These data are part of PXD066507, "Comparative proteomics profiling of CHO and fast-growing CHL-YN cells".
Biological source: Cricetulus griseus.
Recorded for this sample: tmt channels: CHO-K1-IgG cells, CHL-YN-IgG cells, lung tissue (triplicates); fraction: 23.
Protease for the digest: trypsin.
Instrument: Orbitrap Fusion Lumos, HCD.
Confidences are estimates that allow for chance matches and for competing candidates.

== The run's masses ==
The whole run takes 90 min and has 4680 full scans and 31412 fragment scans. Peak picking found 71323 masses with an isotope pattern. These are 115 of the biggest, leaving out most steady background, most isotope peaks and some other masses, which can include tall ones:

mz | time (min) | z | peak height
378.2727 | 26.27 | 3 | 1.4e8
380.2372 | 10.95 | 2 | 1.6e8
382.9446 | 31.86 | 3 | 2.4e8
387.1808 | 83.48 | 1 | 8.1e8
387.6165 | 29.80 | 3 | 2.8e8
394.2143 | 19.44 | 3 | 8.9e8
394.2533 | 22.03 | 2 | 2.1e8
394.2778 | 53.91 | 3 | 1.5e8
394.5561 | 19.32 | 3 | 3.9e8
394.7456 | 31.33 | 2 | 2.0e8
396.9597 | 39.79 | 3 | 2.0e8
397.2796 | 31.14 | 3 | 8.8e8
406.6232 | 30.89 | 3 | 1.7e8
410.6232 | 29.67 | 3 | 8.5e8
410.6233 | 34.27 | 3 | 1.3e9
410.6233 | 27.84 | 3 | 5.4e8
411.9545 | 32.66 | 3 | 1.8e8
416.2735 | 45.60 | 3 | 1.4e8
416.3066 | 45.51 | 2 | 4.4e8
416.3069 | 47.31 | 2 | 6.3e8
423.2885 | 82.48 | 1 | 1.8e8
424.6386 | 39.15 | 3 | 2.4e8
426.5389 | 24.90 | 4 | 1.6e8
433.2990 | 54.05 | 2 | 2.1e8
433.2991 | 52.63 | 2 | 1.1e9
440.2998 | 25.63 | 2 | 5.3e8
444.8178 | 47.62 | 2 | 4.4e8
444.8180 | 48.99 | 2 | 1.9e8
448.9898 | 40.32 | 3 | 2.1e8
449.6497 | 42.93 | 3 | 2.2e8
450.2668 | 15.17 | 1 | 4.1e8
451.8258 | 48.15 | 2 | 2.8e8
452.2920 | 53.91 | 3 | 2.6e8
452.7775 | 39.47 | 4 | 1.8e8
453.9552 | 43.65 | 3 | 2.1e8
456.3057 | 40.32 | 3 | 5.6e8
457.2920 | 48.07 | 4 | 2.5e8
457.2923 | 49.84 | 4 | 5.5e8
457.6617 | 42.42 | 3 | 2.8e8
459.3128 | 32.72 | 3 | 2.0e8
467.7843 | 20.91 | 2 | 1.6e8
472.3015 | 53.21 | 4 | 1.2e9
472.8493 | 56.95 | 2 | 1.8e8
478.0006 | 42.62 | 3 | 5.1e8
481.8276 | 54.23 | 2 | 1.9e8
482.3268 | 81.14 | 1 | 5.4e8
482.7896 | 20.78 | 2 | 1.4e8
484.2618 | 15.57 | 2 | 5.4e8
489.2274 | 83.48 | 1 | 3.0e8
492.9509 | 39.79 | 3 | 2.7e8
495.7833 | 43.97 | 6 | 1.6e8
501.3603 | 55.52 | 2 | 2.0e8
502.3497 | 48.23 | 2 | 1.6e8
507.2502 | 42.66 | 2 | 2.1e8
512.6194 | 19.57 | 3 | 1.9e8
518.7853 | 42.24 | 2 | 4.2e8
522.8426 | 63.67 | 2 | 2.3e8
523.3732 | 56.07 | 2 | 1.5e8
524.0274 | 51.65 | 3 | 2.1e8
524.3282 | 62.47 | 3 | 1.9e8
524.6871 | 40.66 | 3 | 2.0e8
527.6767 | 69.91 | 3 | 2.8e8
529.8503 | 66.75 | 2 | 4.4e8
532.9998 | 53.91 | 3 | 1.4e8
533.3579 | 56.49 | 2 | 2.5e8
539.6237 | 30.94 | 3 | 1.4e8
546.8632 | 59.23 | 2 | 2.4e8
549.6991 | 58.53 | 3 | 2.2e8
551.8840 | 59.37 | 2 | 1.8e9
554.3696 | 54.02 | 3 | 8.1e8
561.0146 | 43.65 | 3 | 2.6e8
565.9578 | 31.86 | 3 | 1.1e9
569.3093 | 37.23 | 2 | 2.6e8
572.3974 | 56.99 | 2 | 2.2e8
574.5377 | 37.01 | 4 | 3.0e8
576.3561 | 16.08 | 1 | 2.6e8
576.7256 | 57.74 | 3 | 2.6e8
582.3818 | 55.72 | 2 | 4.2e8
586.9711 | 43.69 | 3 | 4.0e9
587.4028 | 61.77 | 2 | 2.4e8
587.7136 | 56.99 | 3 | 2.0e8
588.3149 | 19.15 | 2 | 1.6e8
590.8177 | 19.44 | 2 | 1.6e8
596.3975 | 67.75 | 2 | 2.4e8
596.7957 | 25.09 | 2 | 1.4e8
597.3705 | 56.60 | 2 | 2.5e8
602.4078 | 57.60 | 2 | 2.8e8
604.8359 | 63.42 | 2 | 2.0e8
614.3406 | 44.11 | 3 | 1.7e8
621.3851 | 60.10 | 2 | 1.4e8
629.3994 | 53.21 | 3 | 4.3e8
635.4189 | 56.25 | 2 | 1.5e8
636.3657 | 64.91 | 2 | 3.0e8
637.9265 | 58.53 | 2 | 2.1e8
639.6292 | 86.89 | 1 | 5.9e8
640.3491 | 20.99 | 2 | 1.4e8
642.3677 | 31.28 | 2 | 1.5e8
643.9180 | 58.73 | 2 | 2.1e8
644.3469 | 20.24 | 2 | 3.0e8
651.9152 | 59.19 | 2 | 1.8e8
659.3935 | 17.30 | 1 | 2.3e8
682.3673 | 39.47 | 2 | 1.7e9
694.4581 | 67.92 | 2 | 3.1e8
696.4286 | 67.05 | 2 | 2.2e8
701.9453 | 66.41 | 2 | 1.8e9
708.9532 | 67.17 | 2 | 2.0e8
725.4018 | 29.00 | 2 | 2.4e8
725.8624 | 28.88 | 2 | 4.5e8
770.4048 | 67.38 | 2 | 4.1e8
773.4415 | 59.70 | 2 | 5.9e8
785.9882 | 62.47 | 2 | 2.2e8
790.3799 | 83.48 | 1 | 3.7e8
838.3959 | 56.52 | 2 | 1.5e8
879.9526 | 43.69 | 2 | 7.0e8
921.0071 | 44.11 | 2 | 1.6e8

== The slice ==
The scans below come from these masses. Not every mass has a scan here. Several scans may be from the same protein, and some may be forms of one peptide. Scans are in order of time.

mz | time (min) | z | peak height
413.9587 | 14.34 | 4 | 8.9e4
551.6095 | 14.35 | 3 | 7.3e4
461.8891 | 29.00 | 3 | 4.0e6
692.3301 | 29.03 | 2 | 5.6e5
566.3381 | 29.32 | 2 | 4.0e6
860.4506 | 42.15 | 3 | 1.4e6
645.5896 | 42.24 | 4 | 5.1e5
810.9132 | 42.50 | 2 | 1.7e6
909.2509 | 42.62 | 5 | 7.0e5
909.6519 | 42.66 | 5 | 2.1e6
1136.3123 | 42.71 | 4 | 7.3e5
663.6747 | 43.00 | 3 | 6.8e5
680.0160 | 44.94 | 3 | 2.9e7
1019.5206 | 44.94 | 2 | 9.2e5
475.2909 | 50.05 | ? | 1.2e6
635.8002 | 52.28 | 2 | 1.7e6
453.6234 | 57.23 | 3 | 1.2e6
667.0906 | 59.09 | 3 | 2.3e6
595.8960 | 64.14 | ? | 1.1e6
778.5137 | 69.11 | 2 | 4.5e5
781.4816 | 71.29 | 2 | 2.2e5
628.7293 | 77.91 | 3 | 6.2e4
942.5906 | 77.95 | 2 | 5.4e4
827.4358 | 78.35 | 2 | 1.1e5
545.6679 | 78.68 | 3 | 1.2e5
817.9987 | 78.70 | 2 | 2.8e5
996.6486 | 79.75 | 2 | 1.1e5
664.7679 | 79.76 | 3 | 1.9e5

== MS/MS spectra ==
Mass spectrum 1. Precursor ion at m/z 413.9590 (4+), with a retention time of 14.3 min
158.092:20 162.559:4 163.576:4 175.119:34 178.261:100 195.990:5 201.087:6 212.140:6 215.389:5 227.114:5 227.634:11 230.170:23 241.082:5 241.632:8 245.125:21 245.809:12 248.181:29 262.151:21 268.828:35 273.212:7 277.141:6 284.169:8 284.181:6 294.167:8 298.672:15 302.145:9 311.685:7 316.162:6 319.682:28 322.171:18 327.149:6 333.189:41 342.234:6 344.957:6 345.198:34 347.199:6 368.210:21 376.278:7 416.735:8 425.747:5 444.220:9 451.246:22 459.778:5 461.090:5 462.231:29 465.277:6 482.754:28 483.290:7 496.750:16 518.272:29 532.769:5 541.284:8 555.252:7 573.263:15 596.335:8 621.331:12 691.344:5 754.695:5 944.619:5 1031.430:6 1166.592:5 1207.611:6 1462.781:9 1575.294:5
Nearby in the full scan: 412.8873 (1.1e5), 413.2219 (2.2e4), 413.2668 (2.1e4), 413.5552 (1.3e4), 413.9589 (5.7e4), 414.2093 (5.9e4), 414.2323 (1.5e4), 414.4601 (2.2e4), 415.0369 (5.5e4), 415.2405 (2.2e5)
Peptide matches:
#1 [TMT6plex]-DHRPPC[Carbamidomethyl]AQEASR (99%)
Peak annotations: y1-NH3 158.092; y1 175.119; cleaved tag 230.170; b2²⁺ 241.632; y2-NH3 245.125; b4³⁺ 245.809; y2 262.151; y3-NH3 316.162; b3²⁺ 319.682; y3 333.189; b1 345.198; b4²⁺ 368.210; b5²⁺ 416.735; y4-H2O 444.220; y4 462.231; b6²⁺ 496.750; y5-NH3 573.263; b3-NH3 621.331

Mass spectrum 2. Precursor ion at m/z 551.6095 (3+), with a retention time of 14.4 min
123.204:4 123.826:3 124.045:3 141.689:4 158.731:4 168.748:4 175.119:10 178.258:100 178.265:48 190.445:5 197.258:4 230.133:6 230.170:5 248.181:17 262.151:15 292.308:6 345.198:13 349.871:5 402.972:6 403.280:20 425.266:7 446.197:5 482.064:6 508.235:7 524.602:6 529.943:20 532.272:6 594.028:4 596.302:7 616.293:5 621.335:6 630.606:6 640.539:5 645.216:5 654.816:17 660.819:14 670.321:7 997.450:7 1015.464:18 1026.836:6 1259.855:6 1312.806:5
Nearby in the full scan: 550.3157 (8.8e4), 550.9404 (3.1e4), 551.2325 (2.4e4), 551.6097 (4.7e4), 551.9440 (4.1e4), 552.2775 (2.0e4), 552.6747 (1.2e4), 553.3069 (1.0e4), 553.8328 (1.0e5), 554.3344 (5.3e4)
The same neutral mass as scan 1, in a different charge state and at about the same time. Recurring here: that scan's b1, y1 and y2.
Peptide matches:
#1 [TMT6plex]-DHRPPC[Carbamidomethyl]AQEASR (99%)
Peak annotations: y1 175.119; cleaved tag 230.170; y2 262.151; b1 345.198; y9²⁺ 508.235; b7²⁺ 532.272; b8²⁺ 596.302; b3-NH3 621.335; y11²⁺ 654.816; b9²⁺ 660.819; y9-H2O 997.450; y9 1015.464

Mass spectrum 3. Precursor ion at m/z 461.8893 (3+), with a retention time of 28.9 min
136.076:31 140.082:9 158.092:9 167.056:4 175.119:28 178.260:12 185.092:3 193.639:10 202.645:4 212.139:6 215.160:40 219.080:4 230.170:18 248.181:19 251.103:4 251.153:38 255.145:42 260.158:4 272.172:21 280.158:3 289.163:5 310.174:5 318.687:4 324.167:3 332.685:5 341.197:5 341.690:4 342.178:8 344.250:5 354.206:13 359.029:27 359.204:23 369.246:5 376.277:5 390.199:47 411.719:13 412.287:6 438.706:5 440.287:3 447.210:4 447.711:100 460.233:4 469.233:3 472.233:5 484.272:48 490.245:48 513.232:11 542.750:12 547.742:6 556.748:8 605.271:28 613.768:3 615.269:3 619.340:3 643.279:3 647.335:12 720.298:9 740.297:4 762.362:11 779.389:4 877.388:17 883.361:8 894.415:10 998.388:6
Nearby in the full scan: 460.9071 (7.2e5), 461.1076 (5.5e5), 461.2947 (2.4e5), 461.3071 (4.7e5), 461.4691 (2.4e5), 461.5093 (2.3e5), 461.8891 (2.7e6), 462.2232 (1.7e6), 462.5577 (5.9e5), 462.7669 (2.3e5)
Peptide matches:
#1 [TMT6plex]-RDYDDMSPR (99%)
Peak annotations: imm Y 136.076; y1-NH3 158.092; y1 175.119; int. SP 185.092; b1²⁺ 193.639; int. MS 219.080; cleaved tag 230.170; b2²⁺ 251.153; y2-NH3 255.145; y2 272.172; b3²⁺ 332.685; y3-H2O 341.197; y3-NH3 342.178; y3 359.204; b4²⁺ 390.199; b5-H2O²⁺ 438.706; b5²⁺ 447.711; y4-H2O 472.233; b2-NH3 484.272; y4 490.245; b6²⁺ 513.232; b7-H2O²⁺ 547.742; b7²⁺ 556.748; y5 605.271; b3-NH3 647.335; y6 720.298; b4-NH3 762.362; b4 779.389; b5-NH3 877.388; y7 883.361; b5 894.415; y8 998.388

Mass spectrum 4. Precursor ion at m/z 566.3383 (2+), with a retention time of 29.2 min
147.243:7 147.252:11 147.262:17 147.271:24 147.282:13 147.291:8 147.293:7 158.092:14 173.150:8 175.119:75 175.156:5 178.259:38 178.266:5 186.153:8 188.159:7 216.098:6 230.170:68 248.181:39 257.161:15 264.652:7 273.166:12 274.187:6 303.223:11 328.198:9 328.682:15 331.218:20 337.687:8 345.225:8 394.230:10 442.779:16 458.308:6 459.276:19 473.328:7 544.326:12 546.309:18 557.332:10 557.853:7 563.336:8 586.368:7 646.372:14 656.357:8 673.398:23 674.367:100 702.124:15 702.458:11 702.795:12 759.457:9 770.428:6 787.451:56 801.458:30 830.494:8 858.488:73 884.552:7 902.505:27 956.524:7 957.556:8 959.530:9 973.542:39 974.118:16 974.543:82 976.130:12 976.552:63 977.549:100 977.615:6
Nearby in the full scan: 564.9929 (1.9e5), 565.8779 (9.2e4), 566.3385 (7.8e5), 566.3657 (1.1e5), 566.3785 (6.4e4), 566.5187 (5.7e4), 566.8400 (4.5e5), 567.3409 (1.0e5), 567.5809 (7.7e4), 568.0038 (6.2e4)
Peptide matches:
#1 [TMT6plex]-TQSQLAVR (99%)
Peak annotations: y1-NH3 158.092; y1 175.119; cleaved tag 230.170; y2-NH3 257.161; y2 274.187; a1 303.223; y3-NH3 328.198; b1 331.218; y3 345.225; y4 458.308; b2 459.276; b3 546.309; parent-H2O²⁺ 557.332; y5 586.368; a4 646.372; b4-H2O 656.357; y6 673.398; b4 674.367; a5 759.457; b5-NH3 770.428; b5 787.451; y7 801.458; a6 830.494; b6 858.488; b7 957.556

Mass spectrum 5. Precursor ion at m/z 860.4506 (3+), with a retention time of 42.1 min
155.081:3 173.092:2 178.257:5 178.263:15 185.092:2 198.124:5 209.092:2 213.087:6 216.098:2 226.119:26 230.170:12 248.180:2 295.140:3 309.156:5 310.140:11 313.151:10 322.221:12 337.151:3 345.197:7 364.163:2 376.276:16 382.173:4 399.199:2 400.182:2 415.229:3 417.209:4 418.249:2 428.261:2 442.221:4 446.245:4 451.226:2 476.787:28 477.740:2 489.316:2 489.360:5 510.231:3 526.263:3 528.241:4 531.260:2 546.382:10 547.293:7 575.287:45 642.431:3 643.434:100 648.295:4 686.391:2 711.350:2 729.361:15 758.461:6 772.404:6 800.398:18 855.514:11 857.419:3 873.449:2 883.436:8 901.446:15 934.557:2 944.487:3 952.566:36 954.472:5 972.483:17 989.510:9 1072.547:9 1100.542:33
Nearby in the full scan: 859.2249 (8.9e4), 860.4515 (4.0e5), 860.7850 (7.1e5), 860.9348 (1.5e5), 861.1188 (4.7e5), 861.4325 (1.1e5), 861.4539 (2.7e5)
Peptide matches:
#1 [TMT6plex]-DTEPGATAQPQSSQPPDPGLK[TMT6plex] (99%)
Peak annotations: int. PG 155.081; int. AT 173.092; int. PD-CO 185.092; int. QP-CO 198.124; int. PD 213.087; int. QS 216.098; int. QP 226.119; cleaved tag 230.170; int. PQS-H2O 295.140; int. PPD 310.140; int. PQS 313.151; y4²⁺ 322.221; b1 345.197; y1 376.276; int. PQSS 400.182; a2 418.249; y6²⁺ 428.261; b2 446.245; y7²⁺ 476.787; y2 489.360; int. PGATAQ 526.263; int. PQSSQ 528.241; y3 546.382; a3 547.293; b3 575.287; y4 643.434; b5-H2O 711.350; b5 729.361; y5 758.461; a6 772.404; b6 800.398; y6 855.514; a7 873.449; b7-H2O 883.436; b7 901.446; y7-H2O 934.557; a8 944.487; y7 952.566; b8-H2O 954.472; b8 972.483; a9 1072.547; b9 1100.542

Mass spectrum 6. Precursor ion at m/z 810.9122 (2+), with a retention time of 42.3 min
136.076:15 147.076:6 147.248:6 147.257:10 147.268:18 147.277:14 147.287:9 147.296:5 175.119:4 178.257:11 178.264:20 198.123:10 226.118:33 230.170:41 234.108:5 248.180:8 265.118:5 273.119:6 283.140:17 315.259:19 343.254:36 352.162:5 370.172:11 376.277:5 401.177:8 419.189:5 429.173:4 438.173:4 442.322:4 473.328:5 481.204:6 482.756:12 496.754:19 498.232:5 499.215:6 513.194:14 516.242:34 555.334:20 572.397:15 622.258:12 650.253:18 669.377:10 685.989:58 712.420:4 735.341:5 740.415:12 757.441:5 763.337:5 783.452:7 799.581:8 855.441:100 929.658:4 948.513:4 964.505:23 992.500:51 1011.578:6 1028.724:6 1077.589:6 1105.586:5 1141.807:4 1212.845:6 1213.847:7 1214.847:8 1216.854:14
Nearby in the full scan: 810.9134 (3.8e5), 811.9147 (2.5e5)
Peptide matches:
#1 [TMT6plex]-LPDNADHIPQGSQ (99%)
Peak annotations: y1 147.076; cleaved tag 230.170; y2 234.108; y3-H2O 273.119; int. PQG 283.140; a1 315.259; b1 343.254; int. PQGS 370.172; y4-H2O 401.177; y4 419.189; int. NADH 438.173; b7²⁺ 496.754; y5-H2O 498.232; y5-NH3 499.215; int. PDNAD 513.194; y5 516.242; b3 555.334; int. PDNADH 650.253; b4 669.377; a5 712.420; b5 740.415; b6 855.441; a7 964.505; b7 992.500; a8 1077.589; b8 1105.586

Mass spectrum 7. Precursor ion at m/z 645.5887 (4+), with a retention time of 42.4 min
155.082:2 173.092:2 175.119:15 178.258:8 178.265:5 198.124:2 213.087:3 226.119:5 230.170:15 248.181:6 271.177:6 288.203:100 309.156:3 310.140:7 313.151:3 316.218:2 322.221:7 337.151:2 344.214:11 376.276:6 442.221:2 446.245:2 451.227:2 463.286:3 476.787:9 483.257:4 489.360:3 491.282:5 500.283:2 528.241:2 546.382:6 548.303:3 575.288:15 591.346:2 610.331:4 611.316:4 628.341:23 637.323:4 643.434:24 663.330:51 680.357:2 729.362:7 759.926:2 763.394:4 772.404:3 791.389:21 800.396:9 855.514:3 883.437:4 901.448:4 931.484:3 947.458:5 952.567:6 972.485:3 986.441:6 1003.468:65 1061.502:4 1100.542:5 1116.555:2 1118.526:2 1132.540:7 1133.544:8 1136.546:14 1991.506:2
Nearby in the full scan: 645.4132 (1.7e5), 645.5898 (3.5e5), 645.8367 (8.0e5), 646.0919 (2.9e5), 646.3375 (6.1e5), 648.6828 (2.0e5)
The same neutral mass as scan 5, in a different charge state and at about the same time. The peaks in common include that scan's y1, y2, y3, y4, y4²⁺, y6, y7 and y7²⁺.
Peptide matches:
#1 [TMT6plex]-DTEPGATAQPQSSQPPDPGLK[TMT6plex] (99%)
Peak annotations: cleaved tag 230.170; y4²⁺ 322.221; y1 376.276; b2 446.245; y7²⁺ 476.787; y2 489.360; y3 546.382; b3 575.288; y4 643.434; b5 729.362; a6 772.404; b6 800.396; y6 855.514; b7-H2O 883.437; b7 901.448; y7 952.567; b8 972.485; b9 1100.542
Likely co-fragmented peptide: [TMT6plex]-NFGDQPDIR, charge 2, m/z 645.84; its peaks: y1 175.119; y2 288.203; b2 491.282; y4 500.283; b3 548.303; y5 628.341; b4 663.330; b5 791.389; y8 947.458; b7 1003.468; b8 1116.555

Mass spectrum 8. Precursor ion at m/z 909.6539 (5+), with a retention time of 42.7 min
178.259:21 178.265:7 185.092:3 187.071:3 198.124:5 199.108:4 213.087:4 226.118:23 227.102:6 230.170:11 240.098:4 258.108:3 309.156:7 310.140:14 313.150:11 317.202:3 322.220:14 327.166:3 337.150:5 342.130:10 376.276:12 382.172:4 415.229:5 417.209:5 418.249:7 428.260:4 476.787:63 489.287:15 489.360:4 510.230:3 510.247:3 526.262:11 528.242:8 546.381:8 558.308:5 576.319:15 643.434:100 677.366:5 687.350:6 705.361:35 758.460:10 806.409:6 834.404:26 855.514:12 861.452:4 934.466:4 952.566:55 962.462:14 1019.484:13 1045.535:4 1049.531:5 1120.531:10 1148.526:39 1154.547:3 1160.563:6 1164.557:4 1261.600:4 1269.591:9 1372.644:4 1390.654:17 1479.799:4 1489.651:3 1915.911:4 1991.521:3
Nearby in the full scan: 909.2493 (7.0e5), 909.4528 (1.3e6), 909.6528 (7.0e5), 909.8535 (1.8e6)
Peptide matches:
#1 [TMT6plex]-STASEEQGEPEDSTSAK[TMT6plex]DTEPGATAQPQSSQPPDPGLK[TMT6plex] selected as M+2 (98%)
Peak annotations: int. PD-CO 185.092; int. GE 187.071; int. QP-CO 198.124; int. EP-CO 199.108; int. PD 213.087; int. QP 226.118; int. EP 227.102; cleaved tag 230.170; int. EQ-H2O 240.098; int. EQ 258.108; int. PPD 310.140; int. PQS 313.150; b1 317.202; y4²⁺ 322.220; int. PGAT 327.166; int. PED 342.130; y1 376.276; b2 418.249; y6²⁺ 428.260; y7²⁺ 476.787; b3 489.287; y2 489.360; int. PGATAQ 526.262; int. PQSSQ 528.242; y3 546.381; b4-H2O 558.308; b4 576.319; y4 643.434; a5 677.366; b5-H2O 687.350; b5 705.361; y5 758.460; a6 806.409; b6 834.404; y6 855.514; a7 934.466; y7 952.566; b7 962.462; b8 1019.484; a9 1120.531; b9 1148.526; b18²⁺ 1154.547; b20²⁺ 1269.591; y12 1479.799; b12 1489.651

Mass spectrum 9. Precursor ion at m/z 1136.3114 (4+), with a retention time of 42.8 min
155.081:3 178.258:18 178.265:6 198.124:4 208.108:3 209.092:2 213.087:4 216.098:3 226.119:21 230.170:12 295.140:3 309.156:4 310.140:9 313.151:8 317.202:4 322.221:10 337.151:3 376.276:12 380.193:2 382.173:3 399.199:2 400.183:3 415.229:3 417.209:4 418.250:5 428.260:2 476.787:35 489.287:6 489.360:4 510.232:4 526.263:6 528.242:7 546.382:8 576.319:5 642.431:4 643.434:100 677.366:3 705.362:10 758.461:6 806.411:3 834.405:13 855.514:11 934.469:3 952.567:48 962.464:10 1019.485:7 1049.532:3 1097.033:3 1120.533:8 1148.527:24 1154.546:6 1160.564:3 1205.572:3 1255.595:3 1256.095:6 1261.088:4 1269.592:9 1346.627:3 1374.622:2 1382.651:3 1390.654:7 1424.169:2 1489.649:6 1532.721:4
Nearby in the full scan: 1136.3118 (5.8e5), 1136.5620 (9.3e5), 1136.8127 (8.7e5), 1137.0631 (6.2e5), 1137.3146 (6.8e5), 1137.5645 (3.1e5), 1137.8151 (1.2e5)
Compared with scan 5, the neutral mass is about 1962.89 Da heavier. Shared peaks include that scan's y3, y4, y4²⁺, y5, y6, y6²⁺, y7 and y7²⁺.
Peptide matches:
#1 [TMT6plex]-STASEEQGEPEDSTSAK[TMT6plex]DTEPGATAQPQSSQPPDPGLK[TMT6plex] (99%)
Peak annotations: int. PG 155.081; int. QP-CO 198.124; int. PD 213.087; int. QS 216.098; int. QP 226.119; cleaved tag 230.170; int. PQS-H2O 295.140; int. PPD 310.140; int. PQS 313.151; b1 317.202; y4²⁺ 322.221; y1 376.276; int. PQSS 400.183; b2 418.250; y6²⁺ 428.260; y7²⁺ 476.787; b3 489.287; y2 489.360; int. PGATAQ 526.263; int. PQSSQ 528.242; y3 546.382; b4 576.319; y4 643.434; a5 677.366; b5 705.362; y5 758.461; a6 806.411; b6 834.405; y6 855.514; a7 934.469; y7 952.567; b7 962.464; b8 1019.485; b17²⁺ 1097.033; a9 1120.533; b9 1148.527; b18²⁺ 1154.546; b20-NH3²⁺ 1261.088; b20²⁺ 1269.592; b22²⁺ 1346.627; b11 1374.622; b24-NH3²⁺ 1424.169; b12 1489.649

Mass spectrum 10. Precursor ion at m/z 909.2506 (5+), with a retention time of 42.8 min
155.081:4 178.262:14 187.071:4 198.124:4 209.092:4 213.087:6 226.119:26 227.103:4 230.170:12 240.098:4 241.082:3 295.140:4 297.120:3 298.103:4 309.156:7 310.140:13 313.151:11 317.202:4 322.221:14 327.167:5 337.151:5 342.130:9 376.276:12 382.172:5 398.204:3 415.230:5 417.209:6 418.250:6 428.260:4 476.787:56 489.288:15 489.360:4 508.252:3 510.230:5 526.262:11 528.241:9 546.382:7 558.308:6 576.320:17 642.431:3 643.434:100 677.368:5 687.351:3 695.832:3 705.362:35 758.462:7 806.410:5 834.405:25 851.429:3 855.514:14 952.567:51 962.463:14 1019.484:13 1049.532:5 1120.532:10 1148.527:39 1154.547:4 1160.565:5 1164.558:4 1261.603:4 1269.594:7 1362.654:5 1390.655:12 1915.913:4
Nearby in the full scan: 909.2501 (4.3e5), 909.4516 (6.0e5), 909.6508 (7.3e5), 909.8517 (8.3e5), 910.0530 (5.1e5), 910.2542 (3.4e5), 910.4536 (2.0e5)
Same neutral mass as scan 9, in a different charge state and at about the same time. Recurring here: scan 9's y3, y4, y4²⁺, y5, y6, y6²⁺, y7 and y7²⁺.
Peptide matches:
#1 [TMT6plex]-STASEEQGEPEDSTSAK[TMT6plex]DTEPGATAQPQSSQPPDPGLK[TMT6plex] (90%)
Peak annotations: int. PG 155.081; int. GE 187.071; int. QP-CO 198.124; int. EP-H2O 209.092; int. PD 213.087; int. QP 226.119; int. EP 227.103; cleaved tag 230.170; int. PQS-H2O 295.140; int. PPD 310.140; int. PQS 313.151; b1 317.202; y4²⁺ 322.221; int. PGAT 327.167; int. PED 342.130; y1 376.276; int. TAQP 398.204; b2 418.250; y6²⁺ 428.260; y7²⁺ 476.787; b3 489.288; y2 489.360; int. PGATAQ 526.262; int. PQSSQ 528.241; y3 546.382; b4-H2O 558.308; b4 576.320; y4 643.434; a5 677.368; b5-H2O 687.351; b5 705.362; y5 758.462; a6 806.410; b6 834.405; y6 855.514; y7 952.567; b7 962.463; b8 1019.484; a9 1120.532; b9 1148.527; b18²⁺ 1154.547; b20²⁺ 1269.594

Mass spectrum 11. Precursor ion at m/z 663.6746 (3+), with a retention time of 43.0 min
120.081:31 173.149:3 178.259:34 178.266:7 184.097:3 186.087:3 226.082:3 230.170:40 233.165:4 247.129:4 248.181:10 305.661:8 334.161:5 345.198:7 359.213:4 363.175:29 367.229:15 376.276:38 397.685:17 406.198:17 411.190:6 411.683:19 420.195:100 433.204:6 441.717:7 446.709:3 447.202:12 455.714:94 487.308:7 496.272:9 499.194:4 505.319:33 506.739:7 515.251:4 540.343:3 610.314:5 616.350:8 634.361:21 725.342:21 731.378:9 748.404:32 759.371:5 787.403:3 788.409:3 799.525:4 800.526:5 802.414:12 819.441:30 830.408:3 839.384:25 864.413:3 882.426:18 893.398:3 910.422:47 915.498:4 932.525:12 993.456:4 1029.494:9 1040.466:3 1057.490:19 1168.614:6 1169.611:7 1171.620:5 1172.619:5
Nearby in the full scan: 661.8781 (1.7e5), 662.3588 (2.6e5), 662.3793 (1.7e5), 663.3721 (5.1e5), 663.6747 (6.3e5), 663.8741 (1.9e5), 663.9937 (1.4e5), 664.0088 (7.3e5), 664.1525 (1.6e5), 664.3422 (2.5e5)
Peptide matches:
#1 [TMT6plex]-HENDNAFLANEEK[TMT6plex] (99%)
Peak annotations: imm F 120.081; int. NA 186.087; cleaved tag 230.170; b3²⁺ 305.661; b4²⁺ 363.175; b1 367.229; y1 376.276; b5-H2O²⁺ 411.190; b5-NH3²⁺ 411.683; b5²⁺ 420.195; b6-H2O²⁺ 446.709; b6-NH3²⁺ 447.202; b6²⁺ 455.714; y2-H2O 487.308; b2 496.272; y2 505.319; b3 610.314; y3-H2O 616.350; y3 634.361; b4 725.342; y4-NH3 731.378; y4 748.404; y5-NH3 802.414; y5 819.441; b5 839.384; a6 882.426; b6-NH3 893.398; b6 910.422; y6-NH3 915.498; y6 932.525; a7 1029.494; b7-NH3 1040.466; b7 1057.490

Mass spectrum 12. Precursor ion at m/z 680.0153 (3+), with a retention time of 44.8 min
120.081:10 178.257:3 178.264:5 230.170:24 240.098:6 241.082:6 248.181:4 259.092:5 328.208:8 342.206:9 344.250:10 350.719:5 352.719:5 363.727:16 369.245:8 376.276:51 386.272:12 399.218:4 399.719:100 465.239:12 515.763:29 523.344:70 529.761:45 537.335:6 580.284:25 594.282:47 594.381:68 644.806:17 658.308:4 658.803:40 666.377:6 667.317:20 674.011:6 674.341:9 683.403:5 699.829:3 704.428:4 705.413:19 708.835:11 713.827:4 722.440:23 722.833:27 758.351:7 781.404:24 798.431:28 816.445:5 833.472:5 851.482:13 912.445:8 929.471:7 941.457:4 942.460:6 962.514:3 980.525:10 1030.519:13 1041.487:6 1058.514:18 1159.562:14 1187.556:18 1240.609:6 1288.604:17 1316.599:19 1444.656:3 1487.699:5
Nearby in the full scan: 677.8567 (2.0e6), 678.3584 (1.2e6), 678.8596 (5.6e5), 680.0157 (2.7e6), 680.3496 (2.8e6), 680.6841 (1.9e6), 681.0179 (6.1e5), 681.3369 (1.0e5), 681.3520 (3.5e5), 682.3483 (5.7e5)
Peptide matches:
#1 [TMT6plex]-RPAEDMEEEQAFK[TMT6plex] (99%)
Peak annotations: imm F 120.081; cleaved tag 230.170; int. EE-H2O 241.082; int. EE 259.092; b4²⁺ 342.206; y1 376.276; b1 386.272; b5²⁺ 399.719; b6²⁺ 465.239; y2 523.344; b7²⁺ 529.761; b3-NH3 537.335; b8²⁺ 594.282; y3 594.381; b9²⁺ 658.803; b4-NH3 666.377; parent-H2O³⁺ 674.011; parent-NH3³⁺ 674.341; b4 683.403; y4-H2O 704.428; y4-NH3 705.413; b10-H2O²⁺ 713.827; y4 722.440; b10²⁺ 722.833; b11²⁺ 758.351; b5-NH3 781.404; b5 798.431; y5-H2O 833.472; y5 851.482; b6-NH3 912.445; b6 929.471; y6-H2O 962.514; y6 980.525; a7 1030.519; b7-NH3 1041.487; b7 1058.514; a8 1159.562; b8 1187.556; y8 1240.609; a9 1288.604; b9 1316.599; b10 1444.656

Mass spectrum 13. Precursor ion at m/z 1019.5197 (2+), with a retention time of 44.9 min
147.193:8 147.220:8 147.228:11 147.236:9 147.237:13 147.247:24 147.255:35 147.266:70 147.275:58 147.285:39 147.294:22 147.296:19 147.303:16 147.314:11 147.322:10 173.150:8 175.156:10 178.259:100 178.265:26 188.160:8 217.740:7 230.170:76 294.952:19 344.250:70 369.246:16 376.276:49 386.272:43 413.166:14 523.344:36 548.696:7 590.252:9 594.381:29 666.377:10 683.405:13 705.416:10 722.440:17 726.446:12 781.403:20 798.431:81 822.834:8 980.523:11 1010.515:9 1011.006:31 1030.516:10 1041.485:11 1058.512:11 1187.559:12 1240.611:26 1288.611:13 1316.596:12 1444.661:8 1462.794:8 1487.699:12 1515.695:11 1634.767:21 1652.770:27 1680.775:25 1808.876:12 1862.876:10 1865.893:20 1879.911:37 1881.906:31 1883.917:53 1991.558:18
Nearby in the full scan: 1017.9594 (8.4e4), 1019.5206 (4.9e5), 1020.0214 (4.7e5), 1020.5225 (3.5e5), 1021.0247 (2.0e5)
The same neutral mass as scan 12, at another charge and at about the same time. Recurring here: that scan's b9, b10, y1, y2, y3, y4, y6 and y8.
Peptide matches:
#1 [TMT6plex]-RPAEDMEEEQAFK[TMT6plex] (99%)
Peak annotations: cleaved tag 230.170; y1 376.276; b1 386.272; int. PAED 413.166; y2 523.344; y3 594.381; b4-NH3 666.377; b4 683.405; y4-NH3 705.416; y4 722.440; b5-NH3 781.403; b5 798.431; y6 980.523; parent-H2O²⁺ 1010.515; parent-NH3²⁺ 1011.006; a7 1030.516; b7-NH3 1041.485; b7 1058.512; b8 1187.559; y8 1240.611; a9 1288.611; b9 1316.596; b10 1444.661; a11 1487.699; b11 1515.695; y12-H2O 1634.767; y12 1652.770

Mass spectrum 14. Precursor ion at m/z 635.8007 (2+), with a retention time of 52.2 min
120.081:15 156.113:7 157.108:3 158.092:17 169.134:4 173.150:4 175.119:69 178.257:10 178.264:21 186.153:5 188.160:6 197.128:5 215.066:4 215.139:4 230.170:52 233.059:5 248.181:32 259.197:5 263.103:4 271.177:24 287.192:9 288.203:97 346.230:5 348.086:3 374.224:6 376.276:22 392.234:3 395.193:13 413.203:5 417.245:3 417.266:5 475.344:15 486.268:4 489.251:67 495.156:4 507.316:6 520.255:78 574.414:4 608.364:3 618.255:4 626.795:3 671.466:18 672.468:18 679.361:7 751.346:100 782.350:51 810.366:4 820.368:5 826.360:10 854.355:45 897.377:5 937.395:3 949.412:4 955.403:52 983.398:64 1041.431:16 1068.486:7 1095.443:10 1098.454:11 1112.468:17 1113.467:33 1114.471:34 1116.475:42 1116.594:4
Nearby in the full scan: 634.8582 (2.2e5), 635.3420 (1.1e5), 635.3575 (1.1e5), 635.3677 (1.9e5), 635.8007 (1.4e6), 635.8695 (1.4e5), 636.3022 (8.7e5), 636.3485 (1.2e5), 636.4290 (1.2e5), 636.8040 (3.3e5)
Peptide matches:
#1 [TMT6plex]-GSDFDCELR (99%)
Peak annotations: imm F 120.081; y1-H2O 157.108; y1-NH3 158.092; y1 175.119; cleaved tag 230.170; int. CE 233.059; a1 259.197; int. DF 263.103; y2-NH3 271.177; b1 287.192; y2 288.203; a2 346.230; int. DCE 348.086; b2 374.224; y3 417.245; b3 489.251; int. FDCE 495.156; y4 520.255; y5-NH3 618.255; parent-H2O²⁺ 626.795; b5 751.346; y6 782.350; a6 826.360; b6 854.355; y7 897.377; a7 955.403; b7 983.398

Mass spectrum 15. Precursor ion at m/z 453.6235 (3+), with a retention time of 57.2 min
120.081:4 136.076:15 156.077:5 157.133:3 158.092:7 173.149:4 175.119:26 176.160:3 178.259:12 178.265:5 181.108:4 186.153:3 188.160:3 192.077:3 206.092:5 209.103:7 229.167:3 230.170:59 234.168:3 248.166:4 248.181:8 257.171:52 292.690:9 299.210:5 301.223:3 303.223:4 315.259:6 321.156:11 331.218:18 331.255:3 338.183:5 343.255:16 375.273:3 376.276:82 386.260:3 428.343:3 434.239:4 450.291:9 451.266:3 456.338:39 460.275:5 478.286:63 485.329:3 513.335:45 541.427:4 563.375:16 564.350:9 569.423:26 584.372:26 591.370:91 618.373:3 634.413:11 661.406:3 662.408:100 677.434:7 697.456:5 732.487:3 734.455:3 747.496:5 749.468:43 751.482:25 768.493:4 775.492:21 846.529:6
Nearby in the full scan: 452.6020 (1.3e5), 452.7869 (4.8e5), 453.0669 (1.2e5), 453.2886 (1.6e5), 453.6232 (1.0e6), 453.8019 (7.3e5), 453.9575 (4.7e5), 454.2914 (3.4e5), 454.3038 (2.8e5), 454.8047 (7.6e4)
Peptide matches:
#1 [TMT6plex]-TFLALAHK[TMT6plex] (99%)
Peak annotations: imm F 120.081; int. AH-CO 181.108; int. AH 209.103; cleaved tag 230.170; y2²⁺ 257.171; y3²⁺ 292.690; a1 303.223; b1 331.218; y1 376.276; a2 450.291; b2-H2O 460.275; b2 478.286; y2 513.335; a3 563.375; y3 584.372; b3 591.370; a4 634.413; b4 662.408; y4 697.456; a5 747.496; y5 768.493; b5 775.492; b6 846.529

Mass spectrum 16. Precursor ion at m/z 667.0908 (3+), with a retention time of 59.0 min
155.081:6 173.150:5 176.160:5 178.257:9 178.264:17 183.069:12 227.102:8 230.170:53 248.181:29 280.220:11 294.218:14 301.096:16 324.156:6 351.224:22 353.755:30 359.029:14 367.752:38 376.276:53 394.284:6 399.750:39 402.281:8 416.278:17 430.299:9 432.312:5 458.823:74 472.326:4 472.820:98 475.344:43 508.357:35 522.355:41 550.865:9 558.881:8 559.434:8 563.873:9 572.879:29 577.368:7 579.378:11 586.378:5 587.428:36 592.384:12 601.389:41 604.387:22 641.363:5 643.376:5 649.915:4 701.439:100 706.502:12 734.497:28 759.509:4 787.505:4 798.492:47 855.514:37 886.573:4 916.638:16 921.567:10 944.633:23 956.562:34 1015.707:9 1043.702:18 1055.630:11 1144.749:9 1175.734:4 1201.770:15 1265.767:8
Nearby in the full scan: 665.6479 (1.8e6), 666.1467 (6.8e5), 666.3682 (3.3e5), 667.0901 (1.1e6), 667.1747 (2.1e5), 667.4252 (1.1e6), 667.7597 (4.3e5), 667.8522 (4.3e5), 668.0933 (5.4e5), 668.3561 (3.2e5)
Peptide matches:
#1 [TMT6plex]-K[TMT6plex]FPLVTGPPEVK[TMT6plex] (99%)
Peak annotations: int. GP 155.081; int. PE 227.102; cleaved tag 230.170; b1²⁺ 294.218; int. PPE 324.156; y4²⁺ 351.224; b2²⁺ 367.752; y1 376.276; y5²⁺ 399.750; b3²⁺ 416.278; b4²⁺ 472.820; y2 475.344; b5²⁺ 522.355; a1 559.434; b6-H2O²⁺ 563.873; b6²⁺ 572.879; y3-H2O 586.378; b1 587.428; b7-H2O²⁺ 592.384; b7²⁺ 601.389; y3 604.387; b8²⁺ 649.915; y4 701.439; a2 706.502; b2 734.497; y5 798.492; y6 855.514; a4 916.638; b4 944.633; y7 956.562; a5 1015.707; b5 1043.702; y8 1055.630; b6 1144.749; b7 1201.770; y10 1265.767

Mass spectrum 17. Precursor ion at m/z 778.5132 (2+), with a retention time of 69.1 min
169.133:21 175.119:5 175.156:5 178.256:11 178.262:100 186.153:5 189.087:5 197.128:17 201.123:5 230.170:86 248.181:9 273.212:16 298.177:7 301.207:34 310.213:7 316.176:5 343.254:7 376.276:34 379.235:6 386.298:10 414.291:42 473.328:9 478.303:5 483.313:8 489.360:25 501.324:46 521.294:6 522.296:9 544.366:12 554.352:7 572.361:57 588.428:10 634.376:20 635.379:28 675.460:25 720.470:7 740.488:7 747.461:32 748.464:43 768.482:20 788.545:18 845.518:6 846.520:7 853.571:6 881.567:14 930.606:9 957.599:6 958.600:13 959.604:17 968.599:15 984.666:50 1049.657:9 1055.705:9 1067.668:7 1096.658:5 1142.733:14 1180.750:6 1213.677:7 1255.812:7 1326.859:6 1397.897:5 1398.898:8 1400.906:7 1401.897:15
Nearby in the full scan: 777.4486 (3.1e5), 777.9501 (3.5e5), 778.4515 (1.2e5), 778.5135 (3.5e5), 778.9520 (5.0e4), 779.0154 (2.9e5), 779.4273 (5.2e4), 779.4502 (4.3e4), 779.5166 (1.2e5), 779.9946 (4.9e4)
Peptide matches:
#1 [TMT6plex]-ALSAPVLSVLK[TMT6plex] (99%)
Peak annotations: int. PV-CO 169.133; int. PV 197.128; int. LS 201.123; cleaved tag 230.170; a1 273.212; b1 301.207; int. PVL 310.213; y1 376.276; a2 386.298; b2 414.291; a3 473.328; b3-H2O 483.313; y2 489.360; b3 501.324; a4 544.366; b4-H2O 554.352; b4 572.361; y3 588.428; y4 675.460; a6 740.488; b6 768.482; y5 788.545; a7 853.571; b7 881.567; b8 968.599; y7 984.666; b9-H2O 1049.657; y8 1055.705; b9 1067.668; y9 1142.733; b10 1180.750; y10 1255.812
Likely co-fragmented peptide: [TMT6plex]-FGSLLPIHPVTSG, charge 2, m/z 777.45; its peaks: b3 521.294; b4 634.376; b5 747.461; b7 957.599

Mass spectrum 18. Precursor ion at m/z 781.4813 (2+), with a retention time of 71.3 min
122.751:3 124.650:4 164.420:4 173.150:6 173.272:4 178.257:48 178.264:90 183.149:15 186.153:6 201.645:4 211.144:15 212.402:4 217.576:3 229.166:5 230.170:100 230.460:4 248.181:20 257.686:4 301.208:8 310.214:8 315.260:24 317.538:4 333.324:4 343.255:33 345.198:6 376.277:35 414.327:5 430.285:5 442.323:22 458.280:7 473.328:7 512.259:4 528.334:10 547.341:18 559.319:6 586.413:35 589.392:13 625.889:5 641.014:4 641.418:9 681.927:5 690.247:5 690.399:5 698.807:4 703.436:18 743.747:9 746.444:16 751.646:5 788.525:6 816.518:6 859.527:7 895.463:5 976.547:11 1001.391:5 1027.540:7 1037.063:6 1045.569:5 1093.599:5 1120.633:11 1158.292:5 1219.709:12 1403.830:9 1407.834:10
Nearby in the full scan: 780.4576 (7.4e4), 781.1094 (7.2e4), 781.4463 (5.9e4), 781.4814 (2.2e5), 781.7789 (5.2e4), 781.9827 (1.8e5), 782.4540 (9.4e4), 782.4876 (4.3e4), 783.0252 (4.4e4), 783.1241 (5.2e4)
Peptide matches:
#1 [TMT6plex]-IVFNLC[Carbamidomethyl]PLK[TMT6plex] (99%)
Peak annotations: cleaved tag 230.170; a1 315.260; b1 343.255; y1 376.277; a2 414.327; b2 442.323; y3 586.413; b3 589.392; b4 703.436; y4 746.444; a5 788.525; b5 816.518; y5 859.527; b6 976.547; y7 1120.633; y8 1219.709

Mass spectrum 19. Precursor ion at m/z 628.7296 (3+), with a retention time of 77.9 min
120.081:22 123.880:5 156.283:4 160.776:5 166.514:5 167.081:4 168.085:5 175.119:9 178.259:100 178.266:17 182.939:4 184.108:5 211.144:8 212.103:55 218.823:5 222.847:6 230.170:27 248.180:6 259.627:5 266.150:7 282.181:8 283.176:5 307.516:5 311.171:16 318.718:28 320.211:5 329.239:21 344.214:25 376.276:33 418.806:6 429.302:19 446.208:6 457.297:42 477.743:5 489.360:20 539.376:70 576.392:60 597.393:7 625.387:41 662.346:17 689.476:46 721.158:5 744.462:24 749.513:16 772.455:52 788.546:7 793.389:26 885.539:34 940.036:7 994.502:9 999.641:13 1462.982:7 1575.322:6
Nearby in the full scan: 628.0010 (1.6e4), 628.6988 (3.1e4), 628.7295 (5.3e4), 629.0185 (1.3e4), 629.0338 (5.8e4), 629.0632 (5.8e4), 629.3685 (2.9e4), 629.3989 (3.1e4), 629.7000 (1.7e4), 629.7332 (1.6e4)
Peptide matches:
#1 [TMT6plex]-NIPAFLPNVLSLK[TMT6plex] (99%)
Peak annotations: imm F 120.081; int. PN-CO 184.108; int. IP 211.144; int. PN 212.103; cleaved tag 230.170; int. IPA 282.181; int. PNV 311.171; b1 344.214; y1 376.276; a2 429.302; b2 457.297; y2 489.360; y3 576.392; a4 597.393; b4 625.387; y4 689.476; a5 744.462; b5 772.455; y5 788.546; b6 885.539; y7 999.641

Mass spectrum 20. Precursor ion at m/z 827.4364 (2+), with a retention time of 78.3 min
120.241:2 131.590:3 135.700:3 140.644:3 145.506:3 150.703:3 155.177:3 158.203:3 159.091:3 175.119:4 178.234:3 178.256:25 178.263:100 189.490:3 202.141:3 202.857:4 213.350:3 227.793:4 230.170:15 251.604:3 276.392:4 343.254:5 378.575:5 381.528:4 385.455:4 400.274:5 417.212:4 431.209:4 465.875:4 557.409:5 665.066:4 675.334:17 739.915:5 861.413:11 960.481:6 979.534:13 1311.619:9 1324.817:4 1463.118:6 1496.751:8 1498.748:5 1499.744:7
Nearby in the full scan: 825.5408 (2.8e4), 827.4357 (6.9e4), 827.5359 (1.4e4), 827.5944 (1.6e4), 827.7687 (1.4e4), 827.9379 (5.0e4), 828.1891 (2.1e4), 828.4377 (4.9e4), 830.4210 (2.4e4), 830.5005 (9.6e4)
Peptide matches:
#1 [TMT6plex]-LGC[Carbamidomethyl]DWVATIFSR (99%)
Peak annotations: imm W 159.091; y1 175.119; cleaved tag 230.170; b1 343.254; b2 400.274; b4 675.334; b5 861.413; b6 960.481; y8 979.534; y11 1311.619

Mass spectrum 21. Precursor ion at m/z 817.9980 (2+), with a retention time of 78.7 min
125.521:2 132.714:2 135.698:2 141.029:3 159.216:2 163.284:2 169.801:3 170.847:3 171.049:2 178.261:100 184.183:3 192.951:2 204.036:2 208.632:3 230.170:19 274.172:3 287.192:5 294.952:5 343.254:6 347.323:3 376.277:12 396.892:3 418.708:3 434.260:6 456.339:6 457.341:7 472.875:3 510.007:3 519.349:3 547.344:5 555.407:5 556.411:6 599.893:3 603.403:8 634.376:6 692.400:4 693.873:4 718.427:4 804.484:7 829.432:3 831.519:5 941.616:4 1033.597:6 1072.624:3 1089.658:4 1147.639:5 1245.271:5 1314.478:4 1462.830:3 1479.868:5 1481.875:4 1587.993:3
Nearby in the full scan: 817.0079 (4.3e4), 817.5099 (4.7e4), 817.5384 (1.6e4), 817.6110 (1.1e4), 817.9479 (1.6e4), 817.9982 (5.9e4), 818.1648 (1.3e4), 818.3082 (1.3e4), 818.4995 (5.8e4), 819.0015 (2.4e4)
Peptide matches:
#1 [TMT6plex]-GFLSGLLDNIK[TMT6plex] (99%)
Peak annotations: cleaved tag 230.170; b1 287.192; y1 376.277; b2 434.260; a3 519.349; b3 547.344; y3 603.403; b4 634.376; y4 718.427; b6 804.484; y5 831.519

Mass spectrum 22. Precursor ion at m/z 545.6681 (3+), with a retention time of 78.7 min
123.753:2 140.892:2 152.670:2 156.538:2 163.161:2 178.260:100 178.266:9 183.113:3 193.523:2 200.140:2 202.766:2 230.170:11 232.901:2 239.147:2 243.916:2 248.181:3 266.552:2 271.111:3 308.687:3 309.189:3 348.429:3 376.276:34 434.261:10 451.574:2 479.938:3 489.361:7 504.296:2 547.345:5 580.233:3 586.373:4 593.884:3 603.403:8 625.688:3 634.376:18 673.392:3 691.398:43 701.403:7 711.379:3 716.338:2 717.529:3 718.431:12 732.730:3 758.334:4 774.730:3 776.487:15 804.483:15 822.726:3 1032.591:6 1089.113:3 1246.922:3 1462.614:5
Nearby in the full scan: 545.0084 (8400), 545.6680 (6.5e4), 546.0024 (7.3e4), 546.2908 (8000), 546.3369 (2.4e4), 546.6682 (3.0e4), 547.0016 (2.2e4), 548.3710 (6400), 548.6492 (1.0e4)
Same neutral mass as scan 21, at another charge and at about the same time. The peaks in common include that scan's b2, b3, b4, b6, y1, y3 and y4.
Peptide matches:
#1 [TMT6plex]-GFLSGLLDNIK[TMT6plex] (99%)
Peak annotations: cleaved tag 230.170; y1 376.276; b2 434.261; y2 489.361; b3 547.345; y3-NH3 586.373; y3 603.403; b4 634.376; b5-H2O 673.392; b5 691.398; y4-NH3 701.403; y4 718.431; a6 776.487; b6 804.483; b8 1032.591

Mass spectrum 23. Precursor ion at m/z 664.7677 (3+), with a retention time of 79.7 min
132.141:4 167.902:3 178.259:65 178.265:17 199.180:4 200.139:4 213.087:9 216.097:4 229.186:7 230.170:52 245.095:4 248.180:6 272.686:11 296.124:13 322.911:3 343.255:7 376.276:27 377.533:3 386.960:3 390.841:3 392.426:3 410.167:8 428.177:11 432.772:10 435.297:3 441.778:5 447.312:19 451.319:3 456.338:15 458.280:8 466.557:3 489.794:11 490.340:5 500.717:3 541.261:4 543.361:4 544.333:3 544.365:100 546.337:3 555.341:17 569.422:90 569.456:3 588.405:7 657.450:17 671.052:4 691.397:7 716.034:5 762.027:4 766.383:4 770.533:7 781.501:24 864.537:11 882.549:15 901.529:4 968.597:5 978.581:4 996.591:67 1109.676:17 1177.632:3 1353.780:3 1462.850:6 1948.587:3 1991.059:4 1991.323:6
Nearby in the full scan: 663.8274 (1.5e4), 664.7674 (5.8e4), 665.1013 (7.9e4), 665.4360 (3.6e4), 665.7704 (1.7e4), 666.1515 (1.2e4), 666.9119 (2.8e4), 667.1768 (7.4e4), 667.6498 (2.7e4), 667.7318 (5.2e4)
Peptide matches:
#1 [TMT6plex]-ILLPDTNLLLLPAK[TMT6plex] (99%)
Peak annotations: int. PD 213.087; int. TN 216.097; cleaved tag 230.170; y3²⁺ 272.686; b1 343.255; y1 376.276; int. PDTN 428.177; y2 447.312; b2 456.338; y7-NH3²⁺ 490.340; int. PDTNL 541.261; y3 544.365; b3 569.422; y4 657.450; y5 770.533; b5 781.501; b6-H2O 864.537; b6 882.549; a7 968.597; b7-H2O 978.581; b7 996.591; b8 1109.676

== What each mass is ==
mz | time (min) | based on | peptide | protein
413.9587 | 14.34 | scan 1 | [TMT6plex]-DHRPPC[Carbamidomethyl]AQEASR | Large ribosomal subunit protein uL15 (A0A061I0Q8)
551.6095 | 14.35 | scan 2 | [TMT6plex]-DHRPPC[Carbamidomethyl]AQEASR | Large ribosomal subunit protein uL15 (A0A061I0Q8)
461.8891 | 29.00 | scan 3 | [TMT6plex]-RDYDDMSPR | Hnrnpk
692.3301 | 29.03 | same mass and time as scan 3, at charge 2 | [TMT6plex]-RDYDDMSPR | Hnrnpk
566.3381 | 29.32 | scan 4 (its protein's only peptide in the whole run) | [TMT6plex]-TQSQLAVR | Htra2 (rests on one peptide)
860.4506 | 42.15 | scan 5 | [TMT6plex]-DTEPGATAQPQSSQPPDPGLK[TMT6plex] | Gemin5
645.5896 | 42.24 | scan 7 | [TMT6plex]-DTEPGATAQPQSSQPPDPGLK[TMT6plex] | Gemin5
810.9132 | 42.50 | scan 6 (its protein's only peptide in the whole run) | [TMT6plex]-LPDNADHIPQGSQ | Ecd (rests on one peptide)
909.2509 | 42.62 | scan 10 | [TMT6plex]-STASEEQGEPEDSTSAK[TMT6plex]DTEPGATAQPQSSQPPDPGLK[TMT6plex] | Gemin5
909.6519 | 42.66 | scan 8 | [TMT6plex]-STASEEQGEPEDSTSAK[TMT6plex]DTEPGATAQPQSSQPPDPGLK[TMT6plex] selected as M+2 | Gemin5
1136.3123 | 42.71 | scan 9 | [TMT6plex]-STASEEQGEPEDSTSAK[TMT6plex]DTEPGATAQPQSSQPPDPGLK[TMT6plex] | Gemin5
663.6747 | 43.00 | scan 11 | [TMT6plex]-HENDNAFLANEEK[TMT6plex] | Sacs
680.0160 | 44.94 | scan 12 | [TMT6plex]-RPAEDMEEEQAFK[TMT6plex] | Hnrnpk
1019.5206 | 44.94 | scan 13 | [TMT6plex]-RPAEDMEEEQAFK[TMT6plex] | Hnrnpk
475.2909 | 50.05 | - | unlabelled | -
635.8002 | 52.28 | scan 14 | [TMT6plex]-GSDFDCELR | Hnrnpk
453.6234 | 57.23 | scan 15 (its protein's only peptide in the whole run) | [TMT6plex]-TFLALAHK[TMT6plex] | Coq3 (rests on one peptide)
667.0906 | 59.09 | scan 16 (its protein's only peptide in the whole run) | [TMT6plex]-K[TMT6plex]FPLVTGPPEVK[TMT6plex] | Hereditary hemochromatosis protein homolog isoform X2 (A0A9J7KG22) (rests on one peptide)
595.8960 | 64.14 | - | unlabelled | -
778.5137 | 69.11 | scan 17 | [TMT6plex]-ALSAPVLSVLK[TMT6plex] | Sacs
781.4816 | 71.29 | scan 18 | [TMT6plex]-IVFNLC[Carbamidomethyl]PLK[TMT6plex] | Gemin5
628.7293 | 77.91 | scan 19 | [TMT6plex]-NIPAFLPNVLSLK[TMT6plex] | Kdm5a
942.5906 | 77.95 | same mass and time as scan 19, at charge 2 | [TMT6plex]-NIPAFLPNVLSLK[TMT6plex] | Kdm5a
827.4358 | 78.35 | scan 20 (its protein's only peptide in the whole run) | [TMT6plex]-LGC[Carbamidomethyl]DWVATIFSR | Ubiquitin-associated and SH3 domain-containing protein B (A0A8C2MYV9) (rests on one peptide)
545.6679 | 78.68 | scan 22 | [TMT6plex]-GFLSGLLDNIK[TMT6plex] | Mitochondrial import inner membrane translocase subunit TIM44 (A0A061I837)
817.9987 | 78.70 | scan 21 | [TMT6plex]-GFLSGLLDNIK[TMT6plex] | Mitochondrial import inner membrane translocase subunit TIM44 (A0A061I837)
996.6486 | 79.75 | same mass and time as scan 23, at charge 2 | [TMT6plex]-ILLPDTNLLLLPAK[TMT6plex] | Sacs
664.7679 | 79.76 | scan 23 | [TMT6plex]-ILLPDTNLLLLPAK[TMT6plex] | Sacs

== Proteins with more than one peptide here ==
- Scans 3, 12, 13 and 14: 3 peptides of Heterogeneous nuclear ribonucleoprotein K (Hnrnpk, A0A8C2MJP9). These scans cover residues 22-34, 140-148 and 278-286 of its 484 residues.
- Scans 5, 7, 8, 9, 10 and 18: 3 peptides of Gem-associated protein 5 (Gemin5, A0A9J7GHQ5). These scans cover residues 336-344 and 1304-1341 of its 1505 residues.
- Scans 11, 17 and 23: 3 peptides of Sacsin (Sacs, A0A8C2N2I9). These scans cover residues 1729-1739, 2458-2471 and 4028-4040 of its 4587 residues.